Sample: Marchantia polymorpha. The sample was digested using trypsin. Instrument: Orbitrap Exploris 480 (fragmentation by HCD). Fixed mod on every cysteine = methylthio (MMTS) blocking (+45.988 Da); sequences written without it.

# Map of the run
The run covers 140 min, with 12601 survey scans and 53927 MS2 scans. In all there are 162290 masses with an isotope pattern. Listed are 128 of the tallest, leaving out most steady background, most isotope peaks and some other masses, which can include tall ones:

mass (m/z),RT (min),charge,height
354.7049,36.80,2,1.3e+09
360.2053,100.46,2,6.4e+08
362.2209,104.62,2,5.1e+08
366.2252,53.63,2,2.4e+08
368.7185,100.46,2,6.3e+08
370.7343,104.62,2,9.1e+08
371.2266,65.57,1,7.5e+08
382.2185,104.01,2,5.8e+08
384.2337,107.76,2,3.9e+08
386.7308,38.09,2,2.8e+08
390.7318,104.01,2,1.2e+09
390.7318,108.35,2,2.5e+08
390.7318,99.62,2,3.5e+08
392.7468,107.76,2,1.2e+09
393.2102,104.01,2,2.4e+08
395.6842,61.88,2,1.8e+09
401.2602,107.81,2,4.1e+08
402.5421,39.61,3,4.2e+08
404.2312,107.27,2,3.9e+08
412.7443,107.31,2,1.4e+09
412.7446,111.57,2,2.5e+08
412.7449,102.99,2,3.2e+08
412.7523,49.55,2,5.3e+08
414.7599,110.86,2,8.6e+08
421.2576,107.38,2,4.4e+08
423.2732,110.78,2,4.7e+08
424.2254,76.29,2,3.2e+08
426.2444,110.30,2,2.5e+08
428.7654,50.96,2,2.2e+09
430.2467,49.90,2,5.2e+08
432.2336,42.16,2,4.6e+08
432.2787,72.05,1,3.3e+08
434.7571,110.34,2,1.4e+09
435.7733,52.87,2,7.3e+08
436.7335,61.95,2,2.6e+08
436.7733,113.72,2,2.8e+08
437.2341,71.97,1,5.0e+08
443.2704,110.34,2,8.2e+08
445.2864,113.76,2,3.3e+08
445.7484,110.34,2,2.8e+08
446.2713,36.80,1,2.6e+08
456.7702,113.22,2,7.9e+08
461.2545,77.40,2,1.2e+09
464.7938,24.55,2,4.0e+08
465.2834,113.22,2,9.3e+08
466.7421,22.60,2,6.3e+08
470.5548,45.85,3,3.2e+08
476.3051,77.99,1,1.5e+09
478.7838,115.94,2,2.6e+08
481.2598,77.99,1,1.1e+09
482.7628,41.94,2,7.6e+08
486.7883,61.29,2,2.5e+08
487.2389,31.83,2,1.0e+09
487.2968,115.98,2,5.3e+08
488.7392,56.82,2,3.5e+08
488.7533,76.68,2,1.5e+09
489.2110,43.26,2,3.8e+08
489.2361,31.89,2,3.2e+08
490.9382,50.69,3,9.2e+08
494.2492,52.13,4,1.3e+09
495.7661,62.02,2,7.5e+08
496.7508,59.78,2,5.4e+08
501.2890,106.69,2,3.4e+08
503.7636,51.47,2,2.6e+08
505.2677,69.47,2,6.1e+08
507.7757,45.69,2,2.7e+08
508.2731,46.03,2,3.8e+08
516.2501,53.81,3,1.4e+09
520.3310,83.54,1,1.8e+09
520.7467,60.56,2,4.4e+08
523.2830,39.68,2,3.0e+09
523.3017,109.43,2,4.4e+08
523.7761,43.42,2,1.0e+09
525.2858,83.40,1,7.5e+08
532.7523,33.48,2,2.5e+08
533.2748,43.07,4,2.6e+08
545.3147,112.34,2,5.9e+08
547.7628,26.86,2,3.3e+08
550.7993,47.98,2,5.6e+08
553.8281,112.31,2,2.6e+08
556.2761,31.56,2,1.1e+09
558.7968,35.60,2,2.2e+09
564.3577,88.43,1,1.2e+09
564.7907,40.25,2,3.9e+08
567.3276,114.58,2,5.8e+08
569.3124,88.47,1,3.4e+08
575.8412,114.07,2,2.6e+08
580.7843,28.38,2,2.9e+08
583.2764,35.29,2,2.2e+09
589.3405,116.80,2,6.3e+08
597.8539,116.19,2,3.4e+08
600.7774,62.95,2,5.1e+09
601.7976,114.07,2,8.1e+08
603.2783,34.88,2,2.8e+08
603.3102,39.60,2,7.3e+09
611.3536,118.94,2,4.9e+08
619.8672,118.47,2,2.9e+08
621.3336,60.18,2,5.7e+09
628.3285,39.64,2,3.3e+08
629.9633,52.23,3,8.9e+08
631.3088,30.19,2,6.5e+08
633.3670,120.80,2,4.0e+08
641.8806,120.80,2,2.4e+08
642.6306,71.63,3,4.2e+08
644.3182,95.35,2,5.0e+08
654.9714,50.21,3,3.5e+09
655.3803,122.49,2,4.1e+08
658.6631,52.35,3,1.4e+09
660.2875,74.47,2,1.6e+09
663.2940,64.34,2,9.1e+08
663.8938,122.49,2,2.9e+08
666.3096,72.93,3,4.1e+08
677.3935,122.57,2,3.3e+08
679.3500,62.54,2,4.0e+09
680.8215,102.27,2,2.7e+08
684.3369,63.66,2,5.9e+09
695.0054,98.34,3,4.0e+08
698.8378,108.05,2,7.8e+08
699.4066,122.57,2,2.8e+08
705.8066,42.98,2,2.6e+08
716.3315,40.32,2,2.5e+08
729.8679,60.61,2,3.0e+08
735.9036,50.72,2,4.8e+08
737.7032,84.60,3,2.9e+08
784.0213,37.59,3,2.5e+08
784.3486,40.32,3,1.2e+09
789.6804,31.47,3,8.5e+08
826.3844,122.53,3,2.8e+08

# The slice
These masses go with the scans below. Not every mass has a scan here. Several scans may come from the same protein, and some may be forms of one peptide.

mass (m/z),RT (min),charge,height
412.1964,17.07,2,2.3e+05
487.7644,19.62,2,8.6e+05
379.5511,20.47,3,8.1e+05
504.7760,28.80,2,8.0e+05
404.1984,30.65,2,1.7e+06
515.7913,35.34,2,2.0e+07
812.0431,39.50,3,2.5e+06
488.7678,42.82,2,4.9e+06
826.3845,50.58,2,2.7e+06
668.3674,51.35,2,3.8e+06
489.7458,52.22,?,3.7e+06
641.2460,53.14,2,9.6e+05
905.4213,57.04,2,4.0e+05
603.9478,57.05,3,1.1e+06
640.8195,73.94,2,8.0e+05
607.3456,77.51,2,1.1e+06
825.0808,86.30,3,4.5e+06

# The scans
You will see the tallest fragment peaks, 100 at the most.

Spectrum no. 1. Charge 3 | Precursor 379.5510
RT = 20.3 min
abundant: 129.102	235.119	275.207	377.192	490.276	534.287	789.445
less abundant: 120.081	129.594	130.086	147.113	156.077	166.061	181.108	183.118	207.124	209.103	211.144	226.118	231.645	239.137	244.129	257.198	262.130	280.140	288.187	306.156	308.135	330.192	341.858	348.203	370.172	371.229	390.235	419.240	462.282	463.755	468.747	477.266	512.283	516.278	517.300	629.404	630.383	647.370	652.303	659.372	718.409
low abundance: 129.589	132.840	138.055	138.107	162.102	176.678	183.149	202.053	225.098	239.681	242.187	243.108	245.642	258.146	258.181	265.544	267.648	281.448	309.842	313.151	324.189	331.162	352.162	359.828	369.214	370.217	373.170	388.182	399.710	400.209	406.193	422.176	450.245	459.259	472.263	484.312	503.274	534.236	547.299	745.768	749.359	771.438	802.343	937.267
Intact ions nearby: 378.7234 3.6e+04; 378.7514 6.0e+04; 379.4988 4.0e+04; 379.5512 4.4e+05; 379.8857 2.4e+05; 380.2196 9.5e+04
Fragment annotation: 129.102 = y1-H2O; 129.594 = y2-NH3 2+; 130.086 = y1-NH3; 138.107 = y2 2+; 147.113 = y1; 183.149 = a2; 211.144 = b2; 239.137 = y4 2+; 245.642 = b5 2+; 257.198 = y2-H2O; 258.146 = internal IGS; 258.181 = y2-NH3; 267.648 = y5 2+; 275.207 = y2; 280.140 = internal HAA; 306.156 = internal PHA; 313.151 = internal SDK-H2O; 324.189 = y6 2+; 330.192 = b3-H2O; 331.162 = internal SDK; 341.858 = y10 3+; 348.203 = b3; 373.170 = internal IGSD; 377.192 = internal PHAA; 388.182 = internal GSDK; 390.235 = y3; 419.240 = b4; 459.259 = y4-H2O; 462.282 = a5; 463.755 = y9 2+; 472.263 = b5-H2O; 477.266 = y4; 490.276 = b5; 503.274 = y10-H2O 2+; 512.283 = y10 2+; 516.278 = y5-H2O; 534.287 = y5; 547.299 = internal PHAAIG; 647.370 = y6; 718.409 = y7; 771.438 = y8-H2O; 789.445 = y8
Hits:
#1 LPHAAIGSDKK (confidence 99%)
Protein: Uncharacterized protein (AXG93_1823s1020, A0A176VWK6)

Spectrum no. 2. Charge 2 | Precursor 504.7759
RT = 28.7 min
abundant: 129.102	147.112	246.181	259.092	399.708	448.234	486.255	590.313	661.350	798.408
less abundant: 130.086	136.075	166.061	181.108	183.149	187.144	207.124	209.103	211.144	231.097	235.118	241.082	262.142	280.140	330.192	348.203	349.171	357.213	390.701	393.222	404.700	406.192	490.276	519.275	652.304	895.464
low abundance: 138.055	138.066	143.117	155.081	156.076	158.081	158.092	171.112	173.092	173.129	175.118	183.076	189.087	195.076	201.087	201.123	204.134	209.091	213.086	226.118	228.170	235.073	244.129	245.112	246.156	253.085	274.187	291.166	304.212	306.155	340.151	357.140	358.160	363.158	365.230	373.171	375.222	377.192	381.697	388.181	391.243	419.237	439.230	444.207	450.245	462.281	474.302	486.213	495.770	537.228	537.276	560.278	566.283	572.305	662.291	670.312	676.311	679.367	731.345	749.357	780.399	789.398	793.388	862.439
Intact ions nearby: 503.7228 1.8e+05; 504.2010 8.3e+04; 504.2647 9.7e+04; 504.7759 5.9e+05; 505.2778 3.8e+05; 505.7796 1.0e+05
Compared with scan 1, the neutral mass is about 128.09 Da lighter. The peaks in common include that scan's b2, b3, b4, b5 and y1. Moved by the same mass: that scan's y3 to 262.142 (y2 here), y4 to 349.171 (y3 here), y5 to 406.192 (y4 here), y6 to 519.275 (y5 here), y7 to 590.313 (y6 here).
Fragment annotation: 129.102 = y1-H2O; 130.086 = y1-NH3; 143.117 = internal IG-CO; 147.112 = y1; 171.112 = internal IG; 181.108 = internal HA-CO; 183.149 = a2; 207.124 = internal PH-CO; 209.103 = internal HA; 211.144 = b2; 235.118 = internal PH; 244.129 = y2-H2O; 245.112 = y2-NH3; 262.142 = y2; 280.140 = internal HAA; 306.155 = internal PHA; 330.192 = b3-H2O; 348.203 = b3; 349.171 = y3; 373.171 = internal IGSD; 377.192 = internal PHAA; 388.181 = y4-H2O; 390.701 = y8-H2O 2+; 391.243 = a4; 393.222 = internal HAAI; 399.708 = y8 2+; 406.192 = y4; 419.237 = b4; 439.230 = y9-H2O 2+; 448.234 = y9 2+; 462.281 = a5; 490.276 = b5; 495.770 = prec-H2O 2+; 519.275 = y5; 572.305 = y6-H2O; 590.313 = y6; 661.350 = y7; 780.399 = y8-H2O; 798.408 = y8; 862.439 = b9; 895.464 = y9
Hits:
#1 LPHAAIGSDK (confidence 99%)
Protein: Uncharacterized protein (AXG93_1823s1020, A0A176VWK6)

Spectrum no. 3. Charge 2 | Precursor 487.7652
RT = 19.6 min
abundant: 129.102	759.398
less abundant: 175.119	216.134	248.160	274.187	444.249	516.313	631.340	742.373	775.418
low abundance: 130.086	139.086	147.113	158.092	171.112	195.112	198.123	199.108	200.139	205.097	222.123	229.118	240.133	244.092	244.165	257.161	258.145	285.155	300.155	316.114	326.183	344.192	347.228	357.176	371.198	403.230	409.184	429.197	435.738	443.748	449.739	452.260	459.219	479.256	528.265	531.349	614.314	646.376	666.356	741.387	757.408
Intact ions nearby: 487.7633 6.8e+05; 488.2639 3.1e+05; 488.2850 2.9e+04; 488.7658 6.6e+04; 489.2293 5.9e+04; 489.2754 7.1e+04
Fragment annotation: 158.092 = y1-NH3; 175.119 = y1; 198.123 = b2-H2O; 199.108 = b2-NH3; 216.134 = b2; 229.118 = internal DL; 244.092 = internal QD; 257.161 = y2-NH3; 274.187 = y2; 326.183 = b3-H2O; 344.192 = b3; 357.176 = internal QDL; 371.198 = y6-H2O 2+; 403.230 = y3; 435.738 = y7-NH3 2+; 444.249 = y7 2+; 459.219 = b4; 479.256 = prec-NH3 2+; 516.313 = y4; 614.314 = y5-NH3; 631.340 = y5; 741.387 = y6-H2O; 742.373 = y6-NH3; 759.398 = y6
Hits:
#1 SKQDLEVR (confidence 99%)
Protein: Uncharacterized protein (AXG93_1823s1020, A0A176VWK6)
Likely co-fragmented peptide: AKEDALVTK, 2+, precursor 487.78. Ions: 147.113 = y1; 200.139 = b2; 248.160 = y2; 347.228 = y3; 531.349 = y5; 646.376 = y6; 775.418 = y7

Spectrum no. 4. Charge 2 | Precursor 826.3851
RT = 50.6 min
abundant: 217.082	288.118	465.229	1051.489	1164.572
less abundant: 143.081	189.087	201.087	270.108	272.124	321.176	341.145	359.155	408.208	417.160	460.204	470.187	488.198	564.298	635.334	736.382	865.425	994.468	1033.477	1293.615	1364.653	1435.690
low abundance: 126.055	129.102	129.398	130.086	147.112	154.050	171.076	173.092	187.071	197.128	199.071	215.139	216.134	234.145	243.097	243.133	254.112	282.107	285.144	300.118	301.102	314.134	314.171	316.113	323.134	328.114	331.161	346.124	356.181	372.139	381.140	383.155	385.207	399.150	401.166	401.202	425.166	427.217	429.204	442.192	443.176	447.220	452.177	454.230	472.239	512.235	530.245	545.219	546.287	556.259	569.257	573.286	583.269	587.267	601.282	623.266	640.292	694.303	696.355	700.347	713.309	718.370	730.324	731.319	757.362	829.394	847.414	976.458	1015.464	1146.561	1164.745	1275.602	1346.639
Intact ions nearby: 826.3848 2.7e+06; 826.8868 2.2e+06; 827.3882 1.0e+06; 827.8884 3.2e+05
Fragment annotation: 129.102 = y1-H2O; 130.086 = y1-NH3; 143.081 = internal AA; 147.112 = y1; 173.092 = internal TA; 187.071 = internal GE; 189.087 = a2; 199.071 = b2-H2O; 201.087 = internal EA; 215.139 = internal EI-CO; 216.134 = y2-H2O; 217.082 = b2; 234.145 = y2; 243.133 = internal EI; 254.112 = internal EAA-H2O; 270.108 = b3-H2O; 272.124 = internal EAA; 288.118 = b3; 314.171 = internal AEI; 316.113 = internal GEE; 321.176 = y3; 331.161 = a4; 341.145 = b4-H2O; 359.155 = b4; 385.207 = internal AAEI; 401.166 = internal EAAE; 401.202 = internal ETAV; 408.208 = y4; 417.160 = internal GEET; 447.220 = y5-H2O; 460.204 = a5; 465.229 = y5; 470.187 = b5-H2O; 488.198 = b5; 546.287 = y6-H2O; 564.298 = y6; 573.286 = a6; 583.269 = b6-H2O; 601.282 = b6; 635.334 = y7; 640.292 = b7-H2O; 718.370 = y8-H2O; 736.382 = y8; 847.414 = y9-H2O; 865.425 = y9; 976.458 = y10-H2O; 994.468 = y10; 1033.477 = y11-H2O; 1051.489 = y11; 1146.561 = y12-H2O; 1164.572 = y12; 1275.602 = y13-H2O; 1293.615 = y13; 1346.639 = y14-H2O; 1364.653 = y14; 1435.690 = y15
Hits:
#1 SEAAEIGEETAVGSSSK (confidence 99%)
Protein: Uncharacterized protein (AXG93_1823s1020, A0A176VWK6)

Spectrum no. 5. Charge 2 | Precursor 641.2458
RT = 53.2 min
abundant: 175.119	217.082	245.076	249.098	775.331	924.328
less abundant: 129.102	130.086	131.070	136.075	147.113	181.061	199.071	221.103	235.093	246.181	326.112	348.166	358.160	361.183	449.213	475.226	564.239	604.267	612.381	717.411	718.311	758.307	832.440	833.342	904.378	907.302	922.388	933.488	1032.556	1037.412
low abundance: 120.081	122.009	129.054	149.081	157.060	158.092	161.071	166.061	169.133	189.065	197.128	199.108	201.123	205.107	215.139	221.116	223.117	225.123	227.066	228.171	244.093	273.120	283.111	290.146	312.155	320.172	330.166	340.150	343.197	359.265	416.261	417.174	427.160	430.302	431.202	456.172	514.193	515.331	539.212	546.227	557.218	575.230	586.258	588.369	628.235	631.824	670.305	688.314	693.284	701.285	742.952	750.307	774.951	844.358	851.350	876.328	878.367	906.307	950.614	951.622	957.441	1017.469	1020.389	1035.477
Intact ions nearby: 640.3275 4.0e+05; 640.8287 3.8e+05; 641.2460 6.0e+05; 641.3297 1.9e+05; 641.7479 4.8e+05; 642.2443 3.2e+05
Fragment annotation: 158.092 = y1-NH3; 175.119 = y1; 217.082 = a2; 227.066 = b2-H2O; 244.093 = internal NE; 245.076 = b2; 273.120 = y2-NH3; 290.146 = y2; 330.166 = a3; 340.150 = b3-H2O; 358.160 = b3; 361.183 = y3; 475.226 = y4; 586.258 = y5-H2O; 604.267 = y5; 701.285 = y6-NH3; 718.311 = y6; 758.307 = y7-NH3; 775.331 = y7; 907.302 = y8-NH3; 924.328 = y8; 1020.389 = y9-NH3; 1037.412 = y9
Hits:
#1 DELCGNENADR (confidence 99%)
Protein: Uncharacterized protein (AXG93_1823s1020, A0A176VWK6)

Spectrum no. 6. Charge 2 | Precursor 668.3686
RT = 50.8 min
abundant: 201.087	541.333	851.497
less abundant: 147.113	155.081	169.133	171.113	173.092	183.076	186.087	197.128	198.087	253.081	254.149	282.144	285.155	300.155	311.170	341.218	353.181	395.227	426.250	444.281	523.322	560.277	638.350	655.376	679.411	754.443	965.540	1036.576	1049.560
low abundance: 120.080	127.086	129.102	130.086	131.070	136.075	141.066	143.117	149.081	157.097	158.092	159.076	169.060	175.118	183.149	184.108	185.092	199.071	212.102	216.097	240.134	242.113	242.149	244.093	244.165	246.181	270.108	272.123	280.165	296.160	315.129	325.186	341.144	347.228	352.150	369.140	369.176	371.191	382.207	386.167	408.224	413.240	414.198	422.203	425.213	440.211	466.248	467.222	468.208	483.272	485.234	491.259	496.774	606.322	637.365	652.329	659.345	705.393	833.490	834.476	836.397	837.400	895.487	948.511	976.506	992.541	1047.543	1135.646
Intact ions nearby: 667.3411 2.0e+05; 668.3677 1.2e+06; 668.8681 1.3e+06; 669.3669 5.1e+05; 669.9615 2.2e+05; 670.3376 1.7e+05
Fragment annotation: 129.102 = y1-H2O; 130.086 = y1-NH3; 143.117 = internal AV-CO; 147.113 = y1; 158.092 = internal AN-CO; 169.133 = internal PV-CO; 171.113 = internal AV; 173.092 = a2; 183.076 = b2-H2O; 184.108 = internal NP-CO; 186.087 = internal AN; 197.128 = internal PV; 201.087 = b2; 212.102 = internal NP; 242.149 = internal AVA; 246.181 = y2; 282.144 = b3-H2O; 285.155 = internal VAN; 296.160 = internal PPT; 300.155 = b3; 311.170 = internal NPV; 347.228 = y3; 353.181 = b4-H2O; 371.191 = b4; 382.207 = internal VANP; 395.227 = internal PPTV; 408.224 = internal PVNP; 425.213 = internal NPVN; 426.250 = y8 2+; 444.281 = y4; 467.222 = b5-H2O; 468.208 = b5-NH3; 483.272 = y9 2+; 485.234 = b5; 523.322 = y5-H2O; 541.333 = y5; 606.322 = internal PVNPPT; 637.365 = y6-H2O; 638.350 = y6-NH3; 655.376 = y6; 754.443 = y7; 833.490 = y8-H2O; 834.476 = y8-NH3; 851.497 = y8; 948.511 = y9-NH3; 965.540 = y9; 1036.576 = y10; 1135.646 = y11
Hits:
#1 EAVANPVNPPTVK (confidence 99%)
Protein: Uncharacterized protein (AXG93_1823s1020, A0A176VWK6)

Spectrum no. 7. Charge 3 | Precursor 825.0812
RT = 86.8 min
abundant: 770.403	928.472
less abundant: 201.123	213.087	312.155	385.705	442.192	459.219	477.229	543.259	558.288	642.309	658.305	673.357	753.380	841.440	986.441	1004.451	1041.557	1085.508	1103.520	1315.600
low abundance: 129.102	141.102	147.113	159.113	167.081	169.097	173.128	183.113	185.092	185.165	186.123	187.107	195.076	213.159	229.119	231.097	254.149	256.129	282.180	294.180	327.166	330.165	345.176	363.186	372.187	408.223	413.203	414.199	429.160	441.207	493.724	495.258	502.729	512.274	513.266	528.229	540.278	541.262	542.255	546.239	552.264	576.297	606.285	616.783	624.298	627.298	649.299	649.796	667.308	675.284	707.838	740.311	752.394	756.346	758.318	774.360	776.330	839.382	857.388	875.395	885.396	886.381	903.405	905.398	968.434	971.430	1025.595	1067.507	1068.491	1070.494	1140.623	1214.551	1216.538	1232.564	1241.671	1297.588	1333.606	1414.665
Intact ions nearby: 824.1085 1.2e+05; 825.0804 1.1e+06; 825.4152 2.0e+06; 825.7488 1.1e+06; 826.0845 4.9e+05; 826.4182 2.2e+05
Fragment annotation: 129.102 = y1-H2O; 147.113 = y1; 159.113 = a2; 169.097 = b2-H2O; 173.128 = internal TV-CO; 183.113 = internal TV-H2O; 185.165 = internal VI-CO; 187.107 = b2; 201.123 = internal TV; 213.087 = internal TE-H2O; 213.159 = internal VI; 229.119 = internal VE; 231.097 = internal TE; 256.129 = b3-H2O; 294.180 = internal PPV; 312.155 = internal ETV-H2O; 327.166 = b4-H2O; 330.165 = internal ETV; 345.176 = b4; 363.186 = y3; 372.187 = internal SANV; 385.705 = y7 2+; 408.223 = internal PPVN; 441.207 = b5-H2O; 442.192 = b5-NH3; 459.219 = b5; 477.229 = y4; 495.258 = internal PPVNS; 512.274 = y10-H2O 2+; 540.278 = b6-H2O; 541.262 = b6-NH3; 558.288 = b6; 576.297 = y5; 624.298 = internal PPVNSE; 673.357 = y6; 752.394 = y7-H2O; 753.380 = y7-NH3; 756.346 = b8-H2O; 770.403 = y7; 774.360 = b8; 841.440 = y8; 885.396 = b9-H2O; 886.381 = b9-NH3; 903.405 = b9; 928.472 = y9; 986.441 = b10-H2O; 1004.451 = b10; 1041.557 = y10; 1085.508 = b11-H2O; 1103.520 = b11; 1140.623 = y11; 1214.551 = b12-H2O; 1232.564 = b12; 1241.671 = y12; 1315.600 = b13-H2O; 1333.606 = b13; 1414.665 = b14-H2O
Hits:
#1 VSSANVDTETVETVISAPPVNSEK (confidence 99%)
Protein: Uncharacterized protein (AXG93_1823s1020, A0A176VWK6)

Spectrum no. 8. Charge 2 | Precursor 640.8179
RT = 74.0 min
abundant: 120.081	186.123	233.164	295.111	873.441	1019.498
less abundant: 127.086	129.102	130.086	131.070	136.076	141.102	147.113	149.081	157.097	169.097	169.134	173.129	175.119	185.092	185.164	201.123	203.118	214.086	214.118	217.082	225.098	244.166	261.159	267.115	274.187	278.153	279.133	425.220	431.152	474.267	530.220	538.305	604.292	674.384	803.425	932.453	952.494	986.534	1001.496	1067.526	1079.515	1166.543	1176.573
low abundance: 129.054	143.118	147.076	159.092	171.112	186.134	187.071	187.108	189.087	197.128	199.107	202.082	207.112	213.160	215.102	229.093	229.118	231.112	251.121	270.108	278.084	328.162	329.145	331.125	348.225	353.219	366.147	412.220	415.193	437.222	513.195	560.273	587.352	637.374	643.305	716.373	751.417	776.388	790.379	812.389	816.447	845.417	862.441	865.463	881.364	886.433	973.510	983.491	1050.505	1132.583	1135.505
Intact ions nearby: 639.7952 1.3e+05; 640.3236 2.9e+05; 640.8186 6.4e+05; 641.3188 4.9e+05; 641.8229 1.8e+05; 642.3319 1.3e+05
Fragment annotation: 120.081 = imm. F; 129.102 = y1-H2O; 130.086 = y1-NH3; 147.113 = y1; 186.123 = a2; 214.118 = b2; 278.153 = y2; 328.162 = internal NNV; 329.145 = b3; 415.193 = internal SNNV; 425.220 = y3; 431.152 = internal DSNN; 474.267 = internal NVLF; 513.195 = b5-NH3; 530.220 = b5; 538.305 = y4; 637.374 = y5; 751.417 = y6; 865.463 = y7; 952.494 = y8; 1067.526 = y9
Hits:
#1 NVDSNNVLFMK (confidence 99%)
Protein: Uncharacterized protein (AXG93_1823s1020, A0A176VWK6)

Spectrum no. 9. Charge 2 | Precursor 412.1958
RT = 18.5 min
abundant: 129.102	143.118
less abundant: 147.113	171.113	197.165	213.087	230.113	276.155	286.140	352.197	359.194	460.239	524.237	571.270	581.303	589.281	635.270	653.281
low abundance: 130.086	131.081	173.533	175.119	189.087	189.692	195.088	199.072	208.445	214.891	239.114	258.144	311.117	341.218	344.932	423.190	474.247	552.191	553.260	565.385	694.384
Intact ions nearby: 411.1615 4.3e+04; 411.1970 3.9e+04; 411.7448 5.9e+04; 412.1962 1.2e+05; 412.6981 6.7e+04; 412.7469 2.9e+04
Fragment annotation: 129.102 = y1-H2O; 130.086 = y1-NH3; 143.118 = a2; 147.113 = y1; 171.113 = b2; 258.144 = y2-H2O; 276.155 = y2; 359.194 = y3-CH4SO; 423.190 = y3; 460.239 = y4-CH4SO; 524.237 = y4; 589.281 = y5-CH4SO; 635.270 = y5-H2O; 653.281 = y5
Hits:
#1 GIETM(ox)EK (confidence 90%)
Protein: Uncharacterized protein (AXG93_1823s1020, A0A176VWK6)

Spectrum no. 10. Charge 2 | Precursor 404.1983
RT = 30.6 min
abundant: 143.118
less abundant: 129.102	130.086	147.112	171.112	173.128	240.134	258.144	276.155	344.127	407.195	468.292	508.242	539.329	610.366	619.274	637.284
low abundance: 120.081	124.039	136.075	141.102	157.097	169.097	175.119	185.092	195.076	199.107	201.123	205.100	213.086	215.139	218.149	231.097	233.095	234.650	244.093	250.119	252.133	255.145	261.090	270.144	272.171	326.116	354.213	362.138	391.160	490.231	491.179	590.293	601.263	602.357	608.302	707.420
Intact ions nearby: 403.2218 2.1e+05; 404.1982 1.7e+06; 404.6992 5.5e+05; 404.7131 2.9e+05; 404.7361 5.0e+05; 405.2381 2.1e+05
Against scan 9, the neutral mass is about 16.00 Da lighter. Shared peaks include that scan's b2, y1 and y2. Moved by the same mass: that scan's y3 to 407.195, y4 to 508.242, y5 to 637.284.
Fragment annotation: 129.102 = y1-H2O; 130.086 = y1-NH3; 143.118 = a2; 147.112 = y1; 171.112 = b2; 205.100 = internal TM-CO; 213.086 = internal ET-H2O; 231.097 = internal ET; 233.095 = internal TM; 258.144 = y2-H2O; 261.090 = internal ME; 276.155 = y2; 344.127 = internal ETM-H2O; 362.138 = internal ETM; 407.195 = y3; 490.231 = y4-H2O; 491.179 = internal ETME; 508.242 = y4; 619.274 = y5-H2O; 637.284 = y5
Hits:
#1 GIETMEK (confidence 90%)
Protein: Uncharacterized protein (AXG93_1823s1020, A0A176VWK6)

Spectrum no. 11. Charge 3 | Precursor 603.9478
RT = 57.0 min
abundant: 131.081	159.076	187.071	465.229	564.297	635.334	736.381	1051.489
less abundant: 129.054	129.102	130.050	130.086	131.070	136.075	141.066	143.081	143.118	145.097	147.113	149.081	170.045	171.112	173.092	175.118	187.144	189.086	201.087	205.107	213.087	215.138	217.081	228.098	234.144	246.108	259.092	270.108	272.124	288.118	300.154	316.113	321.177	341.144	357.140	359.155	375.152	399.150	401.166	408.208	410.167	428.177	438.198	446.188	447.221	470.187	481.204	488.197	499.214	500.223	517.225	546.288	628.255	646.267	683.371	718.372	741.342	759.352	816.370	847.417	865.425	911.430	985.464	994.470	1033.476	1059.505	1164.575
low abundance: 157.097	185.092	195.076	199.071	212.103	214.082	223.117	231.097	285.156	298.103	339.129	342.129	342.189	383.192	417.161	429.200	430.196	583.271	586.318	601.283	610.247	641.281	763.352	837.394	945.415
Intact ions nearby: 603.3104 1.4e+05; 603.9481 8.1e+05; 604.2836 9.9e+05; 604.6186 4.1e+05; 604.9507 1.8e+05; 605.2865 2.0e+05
Compared with scan 4, the neutral mass is about 158.07 Da heavier. The peaks in common include that scan's y5, y6, y7, y8, y9, y10, y11 and y12. Moved by the same mass: that scan's b2 to 375.152 (b4 here), b3 to 446.188 (b5 here), b4 to 517.225 (b6 here), b5 to 646.267 (b7 here), b6 to 759.352 (b8 here).
Fragment annotation: 129.102 = y1-H2O; 130.086 = y1-NH3; 131.081 = a2; 141.066 = b2-H2O; 143.081 = internal AA; 143.118 = internal IG-CO; 145.097 = internal TA-CO; 147.113 = y1; 157.097 = internal VG; 159.076 = b2; 171.112 = internal IG; 173.092 = internal TA; 187.071 = internal GE; 189.086 = internal SE-CO; 199.071 = internal SE-H2O; 201.087 = internal EA; 213.087 = internal ET-H2O; 217.081 = internal SE; 228.098 = b3-H2O; 231.097 = internal ET; 234.144 = y2; 246.108 = b3; 259.092 = internal EE; 270.108 = internal ASE-H2O; 272.124 = internal EAA; 288.118 = internal ASE; 298.103 = internal GEE-H2O; 300.154 = internal EIG; 316.113 = internal GEE; 321.177 = y3; 357.140 = b4-H2O; 359.155 = internal ASEA; 375.152 = b4; 401.166 = internal EAAE; 408.208 = y4; 417.161 = internal GEET; 428.177 = b5-H2O; 429.200 = internal EIGE; 446.188 = b5; 447.221 = y5-H2O; 465.229 = y5; 499.214 = b6-H2O; 517.225 = b6; 546.288 = y6-H2O; 564.297 = y6; 628.255 = b7-H2O; 635.334 = y7; 646.267 = b7; 718.372 = y8-H2O; 736.381 = y8; 741.342 = b8-H2O; 759.352 = b8; 816.370 = b9; 847.417 = y9-H2O; 865.425 = y9; 945.415 = b10; 994.470 = y10; 1033.476 = y11-H2O; 1051.489 = y11; 1164.575 = y12
Hits:
#1 SASEAAEIGEETAVGSSSK (confidence 99%)
Protein: Uncharacterized protein (AXG93_1823s1020, A0A176VWK6)

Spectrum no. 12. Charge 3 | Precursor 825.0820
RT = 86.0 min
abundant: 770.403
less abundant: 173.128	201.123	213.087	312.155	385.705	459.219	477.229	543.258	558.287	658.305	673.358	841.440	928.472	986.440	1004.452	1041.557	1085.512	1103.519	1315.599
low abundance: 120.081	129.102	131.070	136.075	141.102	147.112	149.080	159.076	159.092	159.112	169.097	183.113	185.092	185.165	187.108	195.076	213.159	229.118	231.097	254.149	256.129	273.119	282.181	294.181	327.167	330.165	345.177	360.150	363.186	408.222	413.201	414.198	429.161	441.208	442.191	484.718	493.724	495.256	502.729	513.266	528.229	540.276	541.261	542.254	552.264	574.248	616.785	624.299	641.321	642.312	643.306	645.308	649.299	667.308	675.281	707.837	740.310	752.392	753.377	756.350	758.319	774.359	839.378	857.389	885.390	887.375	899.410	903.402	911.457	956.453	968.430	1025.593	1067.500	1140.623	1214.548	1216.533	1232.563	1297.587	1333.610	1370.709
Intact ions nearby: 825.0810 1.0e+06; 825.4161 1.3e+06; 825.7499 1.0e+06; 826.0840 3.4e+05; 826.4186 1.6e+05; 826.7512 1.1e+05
Same precursor as scan 7. The peaks in common include that scan's y3, y4, y7, y7 2+, y8, y9, y10 and y11.
Fragment annotation: 129.102 = y1-H2O; 147.112 = y1; 159.076 = internal SA; 159.112 = a2; 169.097 = b2-H2O; 173.128 = internal TV-CO; 183.113 = internal TV-H2O; 185.165 = internal VI-CO; 187.108 = b2; 201.123 = internal TV; 213.087 = internal TE-H2O; 213.159 = internal VI; 229.118 = internal VE; 231.097 = internal TE; 256.129 = b3-H2O; 273.119 = internal SAN; 294.181 = internal PPV; 312.155 = internal ETV-H2O; 327.167 = b4-H2O; 330.165 = internal ETV; 345.177 = b4; 360.150 = internal SSAN; 363.186 = y3; 385.705 = y7 2+; 408.222 = internal PPVN; 441.208 = b5-H2O; 442.191 = b5-NH3; 459.219 = b5; 477.229 = y4; 495.256 = internal PPVNS; 540.276 = b6-H2O; 541.261 = b6-NH3; 558.287 = b6; 624.299 = internal PPVNSE; 752.392 = y7-H2O; 753.377 = y7-NH3; 756.350 = b8-H2O; 770.403 = y7; 774.359 = b8; 841.440 = y8; 885.390 = b9-H2O; 903.402 = b9; 928.472 = y9; 986.440 = b10-H2O; 1004.452 = b10; 1041.557 = y10; 1085.512 = b11-H2O; 1103.519 = b11; 1140.623 = y11; 1214.548 = b12-H2O; 1232.563 = b12; 1315.599 = b13-H2O; 1333.610 = b13; 1370.709 = y13
Hits:
#1 VSSANVDTETVETVISAPPVNSEK (confidence 99%)
Protein: Uncharacterized protein (AXG93_1823s1020, A0A176VWK6)

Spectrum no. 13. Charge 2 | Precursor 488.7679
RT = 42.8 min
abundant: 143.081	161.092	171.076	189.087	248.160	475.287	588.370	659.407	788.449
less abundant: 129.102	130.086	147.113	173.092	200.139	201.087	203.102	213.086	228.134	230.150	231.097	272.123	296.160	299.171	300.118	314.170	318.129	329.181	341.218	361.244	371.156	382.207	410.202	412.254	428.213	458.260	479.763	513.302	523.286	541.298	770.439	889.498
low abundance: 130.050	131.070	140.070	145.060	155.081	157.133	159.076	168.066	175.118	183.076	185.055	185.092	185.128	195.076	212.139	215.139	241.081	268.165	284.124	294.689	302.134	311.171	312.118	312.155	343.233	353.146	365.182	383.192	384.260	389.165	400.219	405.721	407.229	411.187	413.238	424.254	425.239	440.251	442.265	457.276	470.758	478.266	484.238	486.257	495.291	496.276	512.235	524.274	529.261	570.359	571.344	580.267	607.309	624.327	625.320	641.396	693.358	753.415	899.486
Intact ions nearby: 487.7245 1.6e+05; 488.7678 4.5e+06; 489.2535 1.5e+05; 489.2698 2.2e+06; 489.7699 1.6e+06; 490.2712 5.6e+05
Fragment annotation: 129.102 = y1-H2O; 130.086 = y1-NH3; 147.113 = y1; 157.133 = internal AL-CO; 161.092 = a2; 171.076 = b2-H2O; 173.092 = internal EA-CO; 183.076 = internal EA-H2O; 185.128 = internal AL; 189.087 = b2; 200.139 = internal LN-CO; 201.087 = internal EA; 203.102 = internal TE-CO; 213.086 = internal TE-H2O; 215.139 = internal LT; 228.134 = internal LN; 230.150 = y2-H2O; 231.097 = internal TE; 248.160 = y2; 284.124 = internal TEA-H2O; 294.689 = y5 2+; 296.160 = internal EAL-H2O; 299.171 = internal ALN; 300.118 = b3-H2O; 302.134 = internal TEA; 311.171 = internal NLT-H2O; 314.170 = internal EAL; 318.129 = b3; 329.181 = internal NLT; 341.218 = internal LNL; 343.233 = y3-H2O; 361.244 = y3; 371.156 = b4-H2O; 389.165 = b4; 412.254 = internal ALNL; 428.213 = internal EALN; 442.265 = internal LNLT; 457.276 = y4-H2O; 458.260 = y4-NH3; 475.287 = y4; 479.763 = prec-H2O 2+; 484.238 = b5-H2O; 570.359 = y5-H2O; 571.344 = y5-NH3; 588.370 = y5; 641.396 = y6-H2O; 659.407 = y6; 770.439 = y7-H2O; 788.449 = y7; 889.498 = y8
Hits:
#1 STEALNLTK (confidence 99%)
Protein: Uncharacterized protein (AXG93_1823s1020, A0A176VWK6)

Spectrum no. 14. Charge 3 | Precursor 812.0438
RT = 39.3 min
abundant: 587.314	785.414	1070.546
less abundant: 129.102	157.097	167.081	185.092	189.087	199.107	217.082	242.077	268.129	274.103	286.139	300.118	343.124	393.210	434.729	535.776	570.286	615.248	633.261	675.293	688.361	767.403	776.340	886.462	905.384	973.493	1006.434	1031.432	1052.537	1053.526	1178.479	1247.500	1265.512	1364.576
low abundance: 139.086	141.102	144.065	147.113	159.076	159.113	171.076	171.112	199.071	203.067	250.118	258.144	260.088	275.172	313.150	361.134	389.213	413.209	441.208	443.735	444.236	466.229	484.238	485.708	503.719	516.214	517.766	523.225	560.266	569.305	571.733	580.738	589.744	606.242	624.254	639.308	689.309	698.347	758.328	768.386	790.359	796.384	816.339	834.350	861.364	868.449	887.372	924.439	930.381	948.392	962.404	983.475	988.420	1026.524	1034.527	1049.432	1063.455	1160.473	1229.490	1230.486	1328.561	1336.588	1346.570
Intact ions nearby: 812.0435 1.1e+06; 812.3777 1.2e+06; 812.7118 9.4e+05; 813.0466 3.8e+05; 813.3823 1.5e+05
Fragment annotation: 129.102 = y1-H2O; 147.113 = y1; 157.097 = internal PS-CO; 159.076 = internal TG; 167.081 = internal PS-H2O; 171.112 = internal TP-CO; 185.092 = internal PS; 189.087 = a2; 199.071 = b2-H2O; 199.107 = internal TP; 203.067 = internal DS; 217.082 = b2; 242.077 = internal GDS-H2O; 258.144 = y2-NH3; 260.088 = internal GDS; 268.129 = internal PST-H2O; 274.103 = internal TGD; 275.172 = y2; 286.139 = internal PST; 300.118 = b3-H2O; 313.150 = internal PTN; 361.134 = internal TGDS; 389.213 = y3; 393.210 = y7 2+; 434.729 = y8-H2O 2+; 441.208 = internal PTNQ; 443.735 = y8 2+; 444.236 = y8 2+ isotope; 484.238 = internal PSTPT; 503.719 = b9 2+; 523.225 = b10-H2O 2+; 535.776 = y10 2+; 560.266 = b5; 569.305 = y5-H2O; 570.286 = y5-NH3; 580.738 = b11-H2O 2+; 587.314 = y5; 589.744 = b11 2+; 624.254 = b12-H2O 2+; 633.261 = b12 2+; 639.308 = internal PTPTNQ; 675.293 = b6; 688.361 = y6; 758.328 = b7-H2O; 767.403 = y7-H2O; 768.386 = y7-NH3; 776.340 = b7; 785.414 = y7; 868.449 = y8-H2O; 886.462 = y8; 887.372 = b8-H2O; 905.384 = b8; 973.493 = y9; 988.420 = b9-H2O; 1006.434 = b9; 1052.537 = y10-H2O; 1053.526 = y10-NH3; 1063.455 = b10; 1070.546 = y10; 1160.473 = b11-H2O; 1178.479 = b11; 1247.500 = b12-H2O; 1265.512 = b12; 1336.588 = a13; 1346.570 = b13-H2O; 1364.576 = b13
Hits:
#1 DTTNKDTETGDSVPSTPTPTNQK (confidence 99%)
Protein: Uncharacterized protein (AXG93_1823s1020, A0A176VWK6)

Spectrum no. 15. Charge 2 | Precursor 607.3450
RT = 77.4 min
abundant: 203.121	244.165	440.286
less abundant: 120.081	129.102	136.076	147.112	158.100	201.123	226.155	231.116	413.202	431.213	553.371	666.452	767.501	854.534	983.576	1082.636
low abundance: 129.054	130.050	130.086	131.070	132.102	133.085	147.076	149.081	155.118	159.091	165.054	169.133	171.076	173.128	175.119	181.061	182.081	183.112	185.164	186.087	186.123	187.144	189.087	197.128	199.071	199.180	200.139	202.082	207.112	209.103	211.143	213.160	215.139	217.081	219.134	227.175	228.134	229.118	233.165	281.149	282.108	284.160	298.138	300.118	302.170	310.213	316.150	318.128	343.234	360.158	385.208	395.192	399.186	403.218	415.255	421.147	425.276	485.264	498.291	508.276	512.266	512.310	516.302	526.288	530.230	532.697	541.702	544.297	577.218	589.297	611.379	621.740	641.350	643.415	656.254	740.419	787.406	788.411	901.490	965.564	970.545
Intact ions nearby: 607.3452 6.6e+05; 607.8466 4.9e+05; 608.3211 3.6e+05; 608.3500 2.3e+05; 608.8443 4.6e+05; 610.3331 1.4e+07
Fragment annotation: 129.102 = y1-H2O; 130.086 = y1-NH3; 147.112 = y1; 169.133 = internal PV-CO; 171.076 = internal ST-H2O; 187.144 = internal TL-CO; 189.087 = internal ST; 197.128 = internal PV; 199.071 = internal ES-H2O; 199.180 = internal LL-CO; 201.123 = internal VE-CO; 203.121 = a2; 211.143 = internal LP; 215.139 = internal TL; 217.081 = internal ES; 226.155 = y2-H2O; 227.175 = internal LL; 229.118 = internal VE; 231.116 = b2; 244.165 = y2; 284.160 = internal STL-H2O; 298.138 = internal VES-H2O; 300.118 = internal EST-H2O; 302.170 = internal STL; 310.213 = internal LPV; 316.150 = internal VES; 318.128 = internal EST; 343.234 = y3; 360.158 = b3; 415.255 = internal STLL; 425.276 = internal TLLP; 431.213 = internal ESTL; 440.286 = y4; 530.230 = b5-H2O; 553.371 = y5; 666.452 = y6; 767.501 = y7; 854.534 = y8; 965.564 = y9-H2O; 983.576 = y9; 1082.636 = y10
Hits:
#1 MVESTLLPVPK (confidence 99%)
Protein: Uncharacterized protein (AXG93_1823s1020, A0A176VWK6)

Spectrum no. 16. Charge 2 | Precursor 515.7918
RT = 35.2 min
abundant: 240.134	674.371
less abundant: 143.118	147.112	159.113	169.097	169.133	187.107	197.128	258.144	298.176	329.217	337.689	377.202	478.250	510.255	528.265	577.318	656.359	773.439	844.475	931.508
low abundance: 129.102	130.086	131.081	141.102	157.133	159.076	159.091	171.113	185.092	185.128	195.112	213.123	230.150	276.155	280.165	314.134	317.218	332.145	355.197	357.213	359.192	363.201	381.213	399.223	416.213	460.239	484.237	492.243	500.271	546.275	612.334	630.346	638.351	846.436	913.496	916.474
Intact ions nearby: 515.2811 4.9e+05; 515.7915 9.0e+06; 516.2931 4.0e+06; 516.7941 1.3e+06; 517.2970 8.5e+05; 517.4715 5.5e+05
Fragment annotation: 129.102 = y1-H2O; 130.086 = y1-NH3; 131.081 = internal SA-CO; 143.118 = internal AV-CO; 147.112 = y1; 159.076 = internal SA; 159.113 = a2; 169.097 = b2-H2O; 169.133 = internal VP-CO; 171.113 = internal AV; 187.107 = b2; 197.128 = internal VP; 230.150 = a3; 240.134 = b3-H2O; 258.144 = b3; 276.155 = y2; 280.165 = internal PVT-H2O; 298.176 = internal PVT; 314.134 = internal TTE-H2O; 329.217 = a4; 332.145 = internal TTE; 337.689 = y6 2+; 355.197 = internal SAVP; 357.213 = b4; 359.192 = y3-H2O; 377.202 = y3; 399.223 = internal PVTT; 460.239 = y4-H2O; 478.250 = y4; 528.265 = internal PVTTE; 577.318 = y5; 656.359 = y6-H2O; 674.371 = y6; 773.439 = y7; 844.475 = y8; 913.496 = y9-H2O; 931.508 = y9
Hits:
#1 VSAVPVTTEK (confidence 99%)
Protein: Uncharacterized protein (AXG93_1823s1020, A0A176VWK6)

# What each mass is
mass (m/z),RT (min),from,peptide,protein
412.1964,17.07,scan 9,GIETM(ox)EK,Uncharacterized protein (A0A176VWK6)
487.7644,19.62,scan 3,SKQDLEVR,Uncharacterized protein (A0A176VWK6)
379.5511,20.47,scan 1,LPHAAIGSDKK,Uncharacterized protein (A0A176VWK6)
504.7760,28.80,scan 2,LPHAAIGSDK,Uncharacterized protein (A0A176VWK6)
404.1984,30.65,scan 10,GIETMEK,Uncharacterized protein (A0A176VWK6)
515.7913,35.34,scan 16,VSAVPVTTEK,Uncharacterized protein (A0A176VWK6)
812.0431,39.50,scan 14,DTTNKDTETGDSVPSTPTPTNQK,Uncharacterized protein (A0A176VWK6)
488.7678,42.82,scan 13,STEALNLTK,Uncharacterized protein (A0A176VWK6)
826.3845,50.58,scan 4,SEAAEIGEETAVGSSSK,Uncharacterized protein (A0A176VWK6)
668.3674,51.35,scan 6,EAVANPVNPPTVK,Uncharacterized protein (A0A176VWK6)
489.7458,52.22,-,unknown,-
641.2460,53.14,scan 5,DELCGNENADR,Uncharacterized protein (A0A176VWK6)
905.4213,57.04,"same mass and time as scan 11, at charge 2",SASEAAEIGEETAVGSSSK,Uncharacterized protein (A0A176VWK6)
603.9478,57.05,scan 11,SASEAAEIGEETAVGSSSK,Uncharacterized protein (A0A176VWK6)
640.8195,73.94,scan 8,NVDSNNVLFMK,Uncharacterized protein (A0A176VWK6)
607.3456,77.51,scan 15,MVESTLLPVPK,Uncharacterized protein (A0A176VWK6)
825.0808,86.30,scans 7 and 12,VSSANVDTETVETVISAPPVNSEK,Uncharacterized protein (A0A176VWK6)

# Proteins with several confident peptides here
- Scans 1, 2, 3, 4, 5, 6, 7, 8, 9, 10, 11, 12, 13, 14, 15 and 16: 14 peptides of Uncharacterized protein (AXG93_1823s1020, A0A176VWK6). These scans cover residues 25-33, 398-408, 569-579, 658-670, 699-709, 714-724, 820-827, 841-859, 920-942, 1019-1025, 1062-1085 and 1121-1130 of its 1905 residues.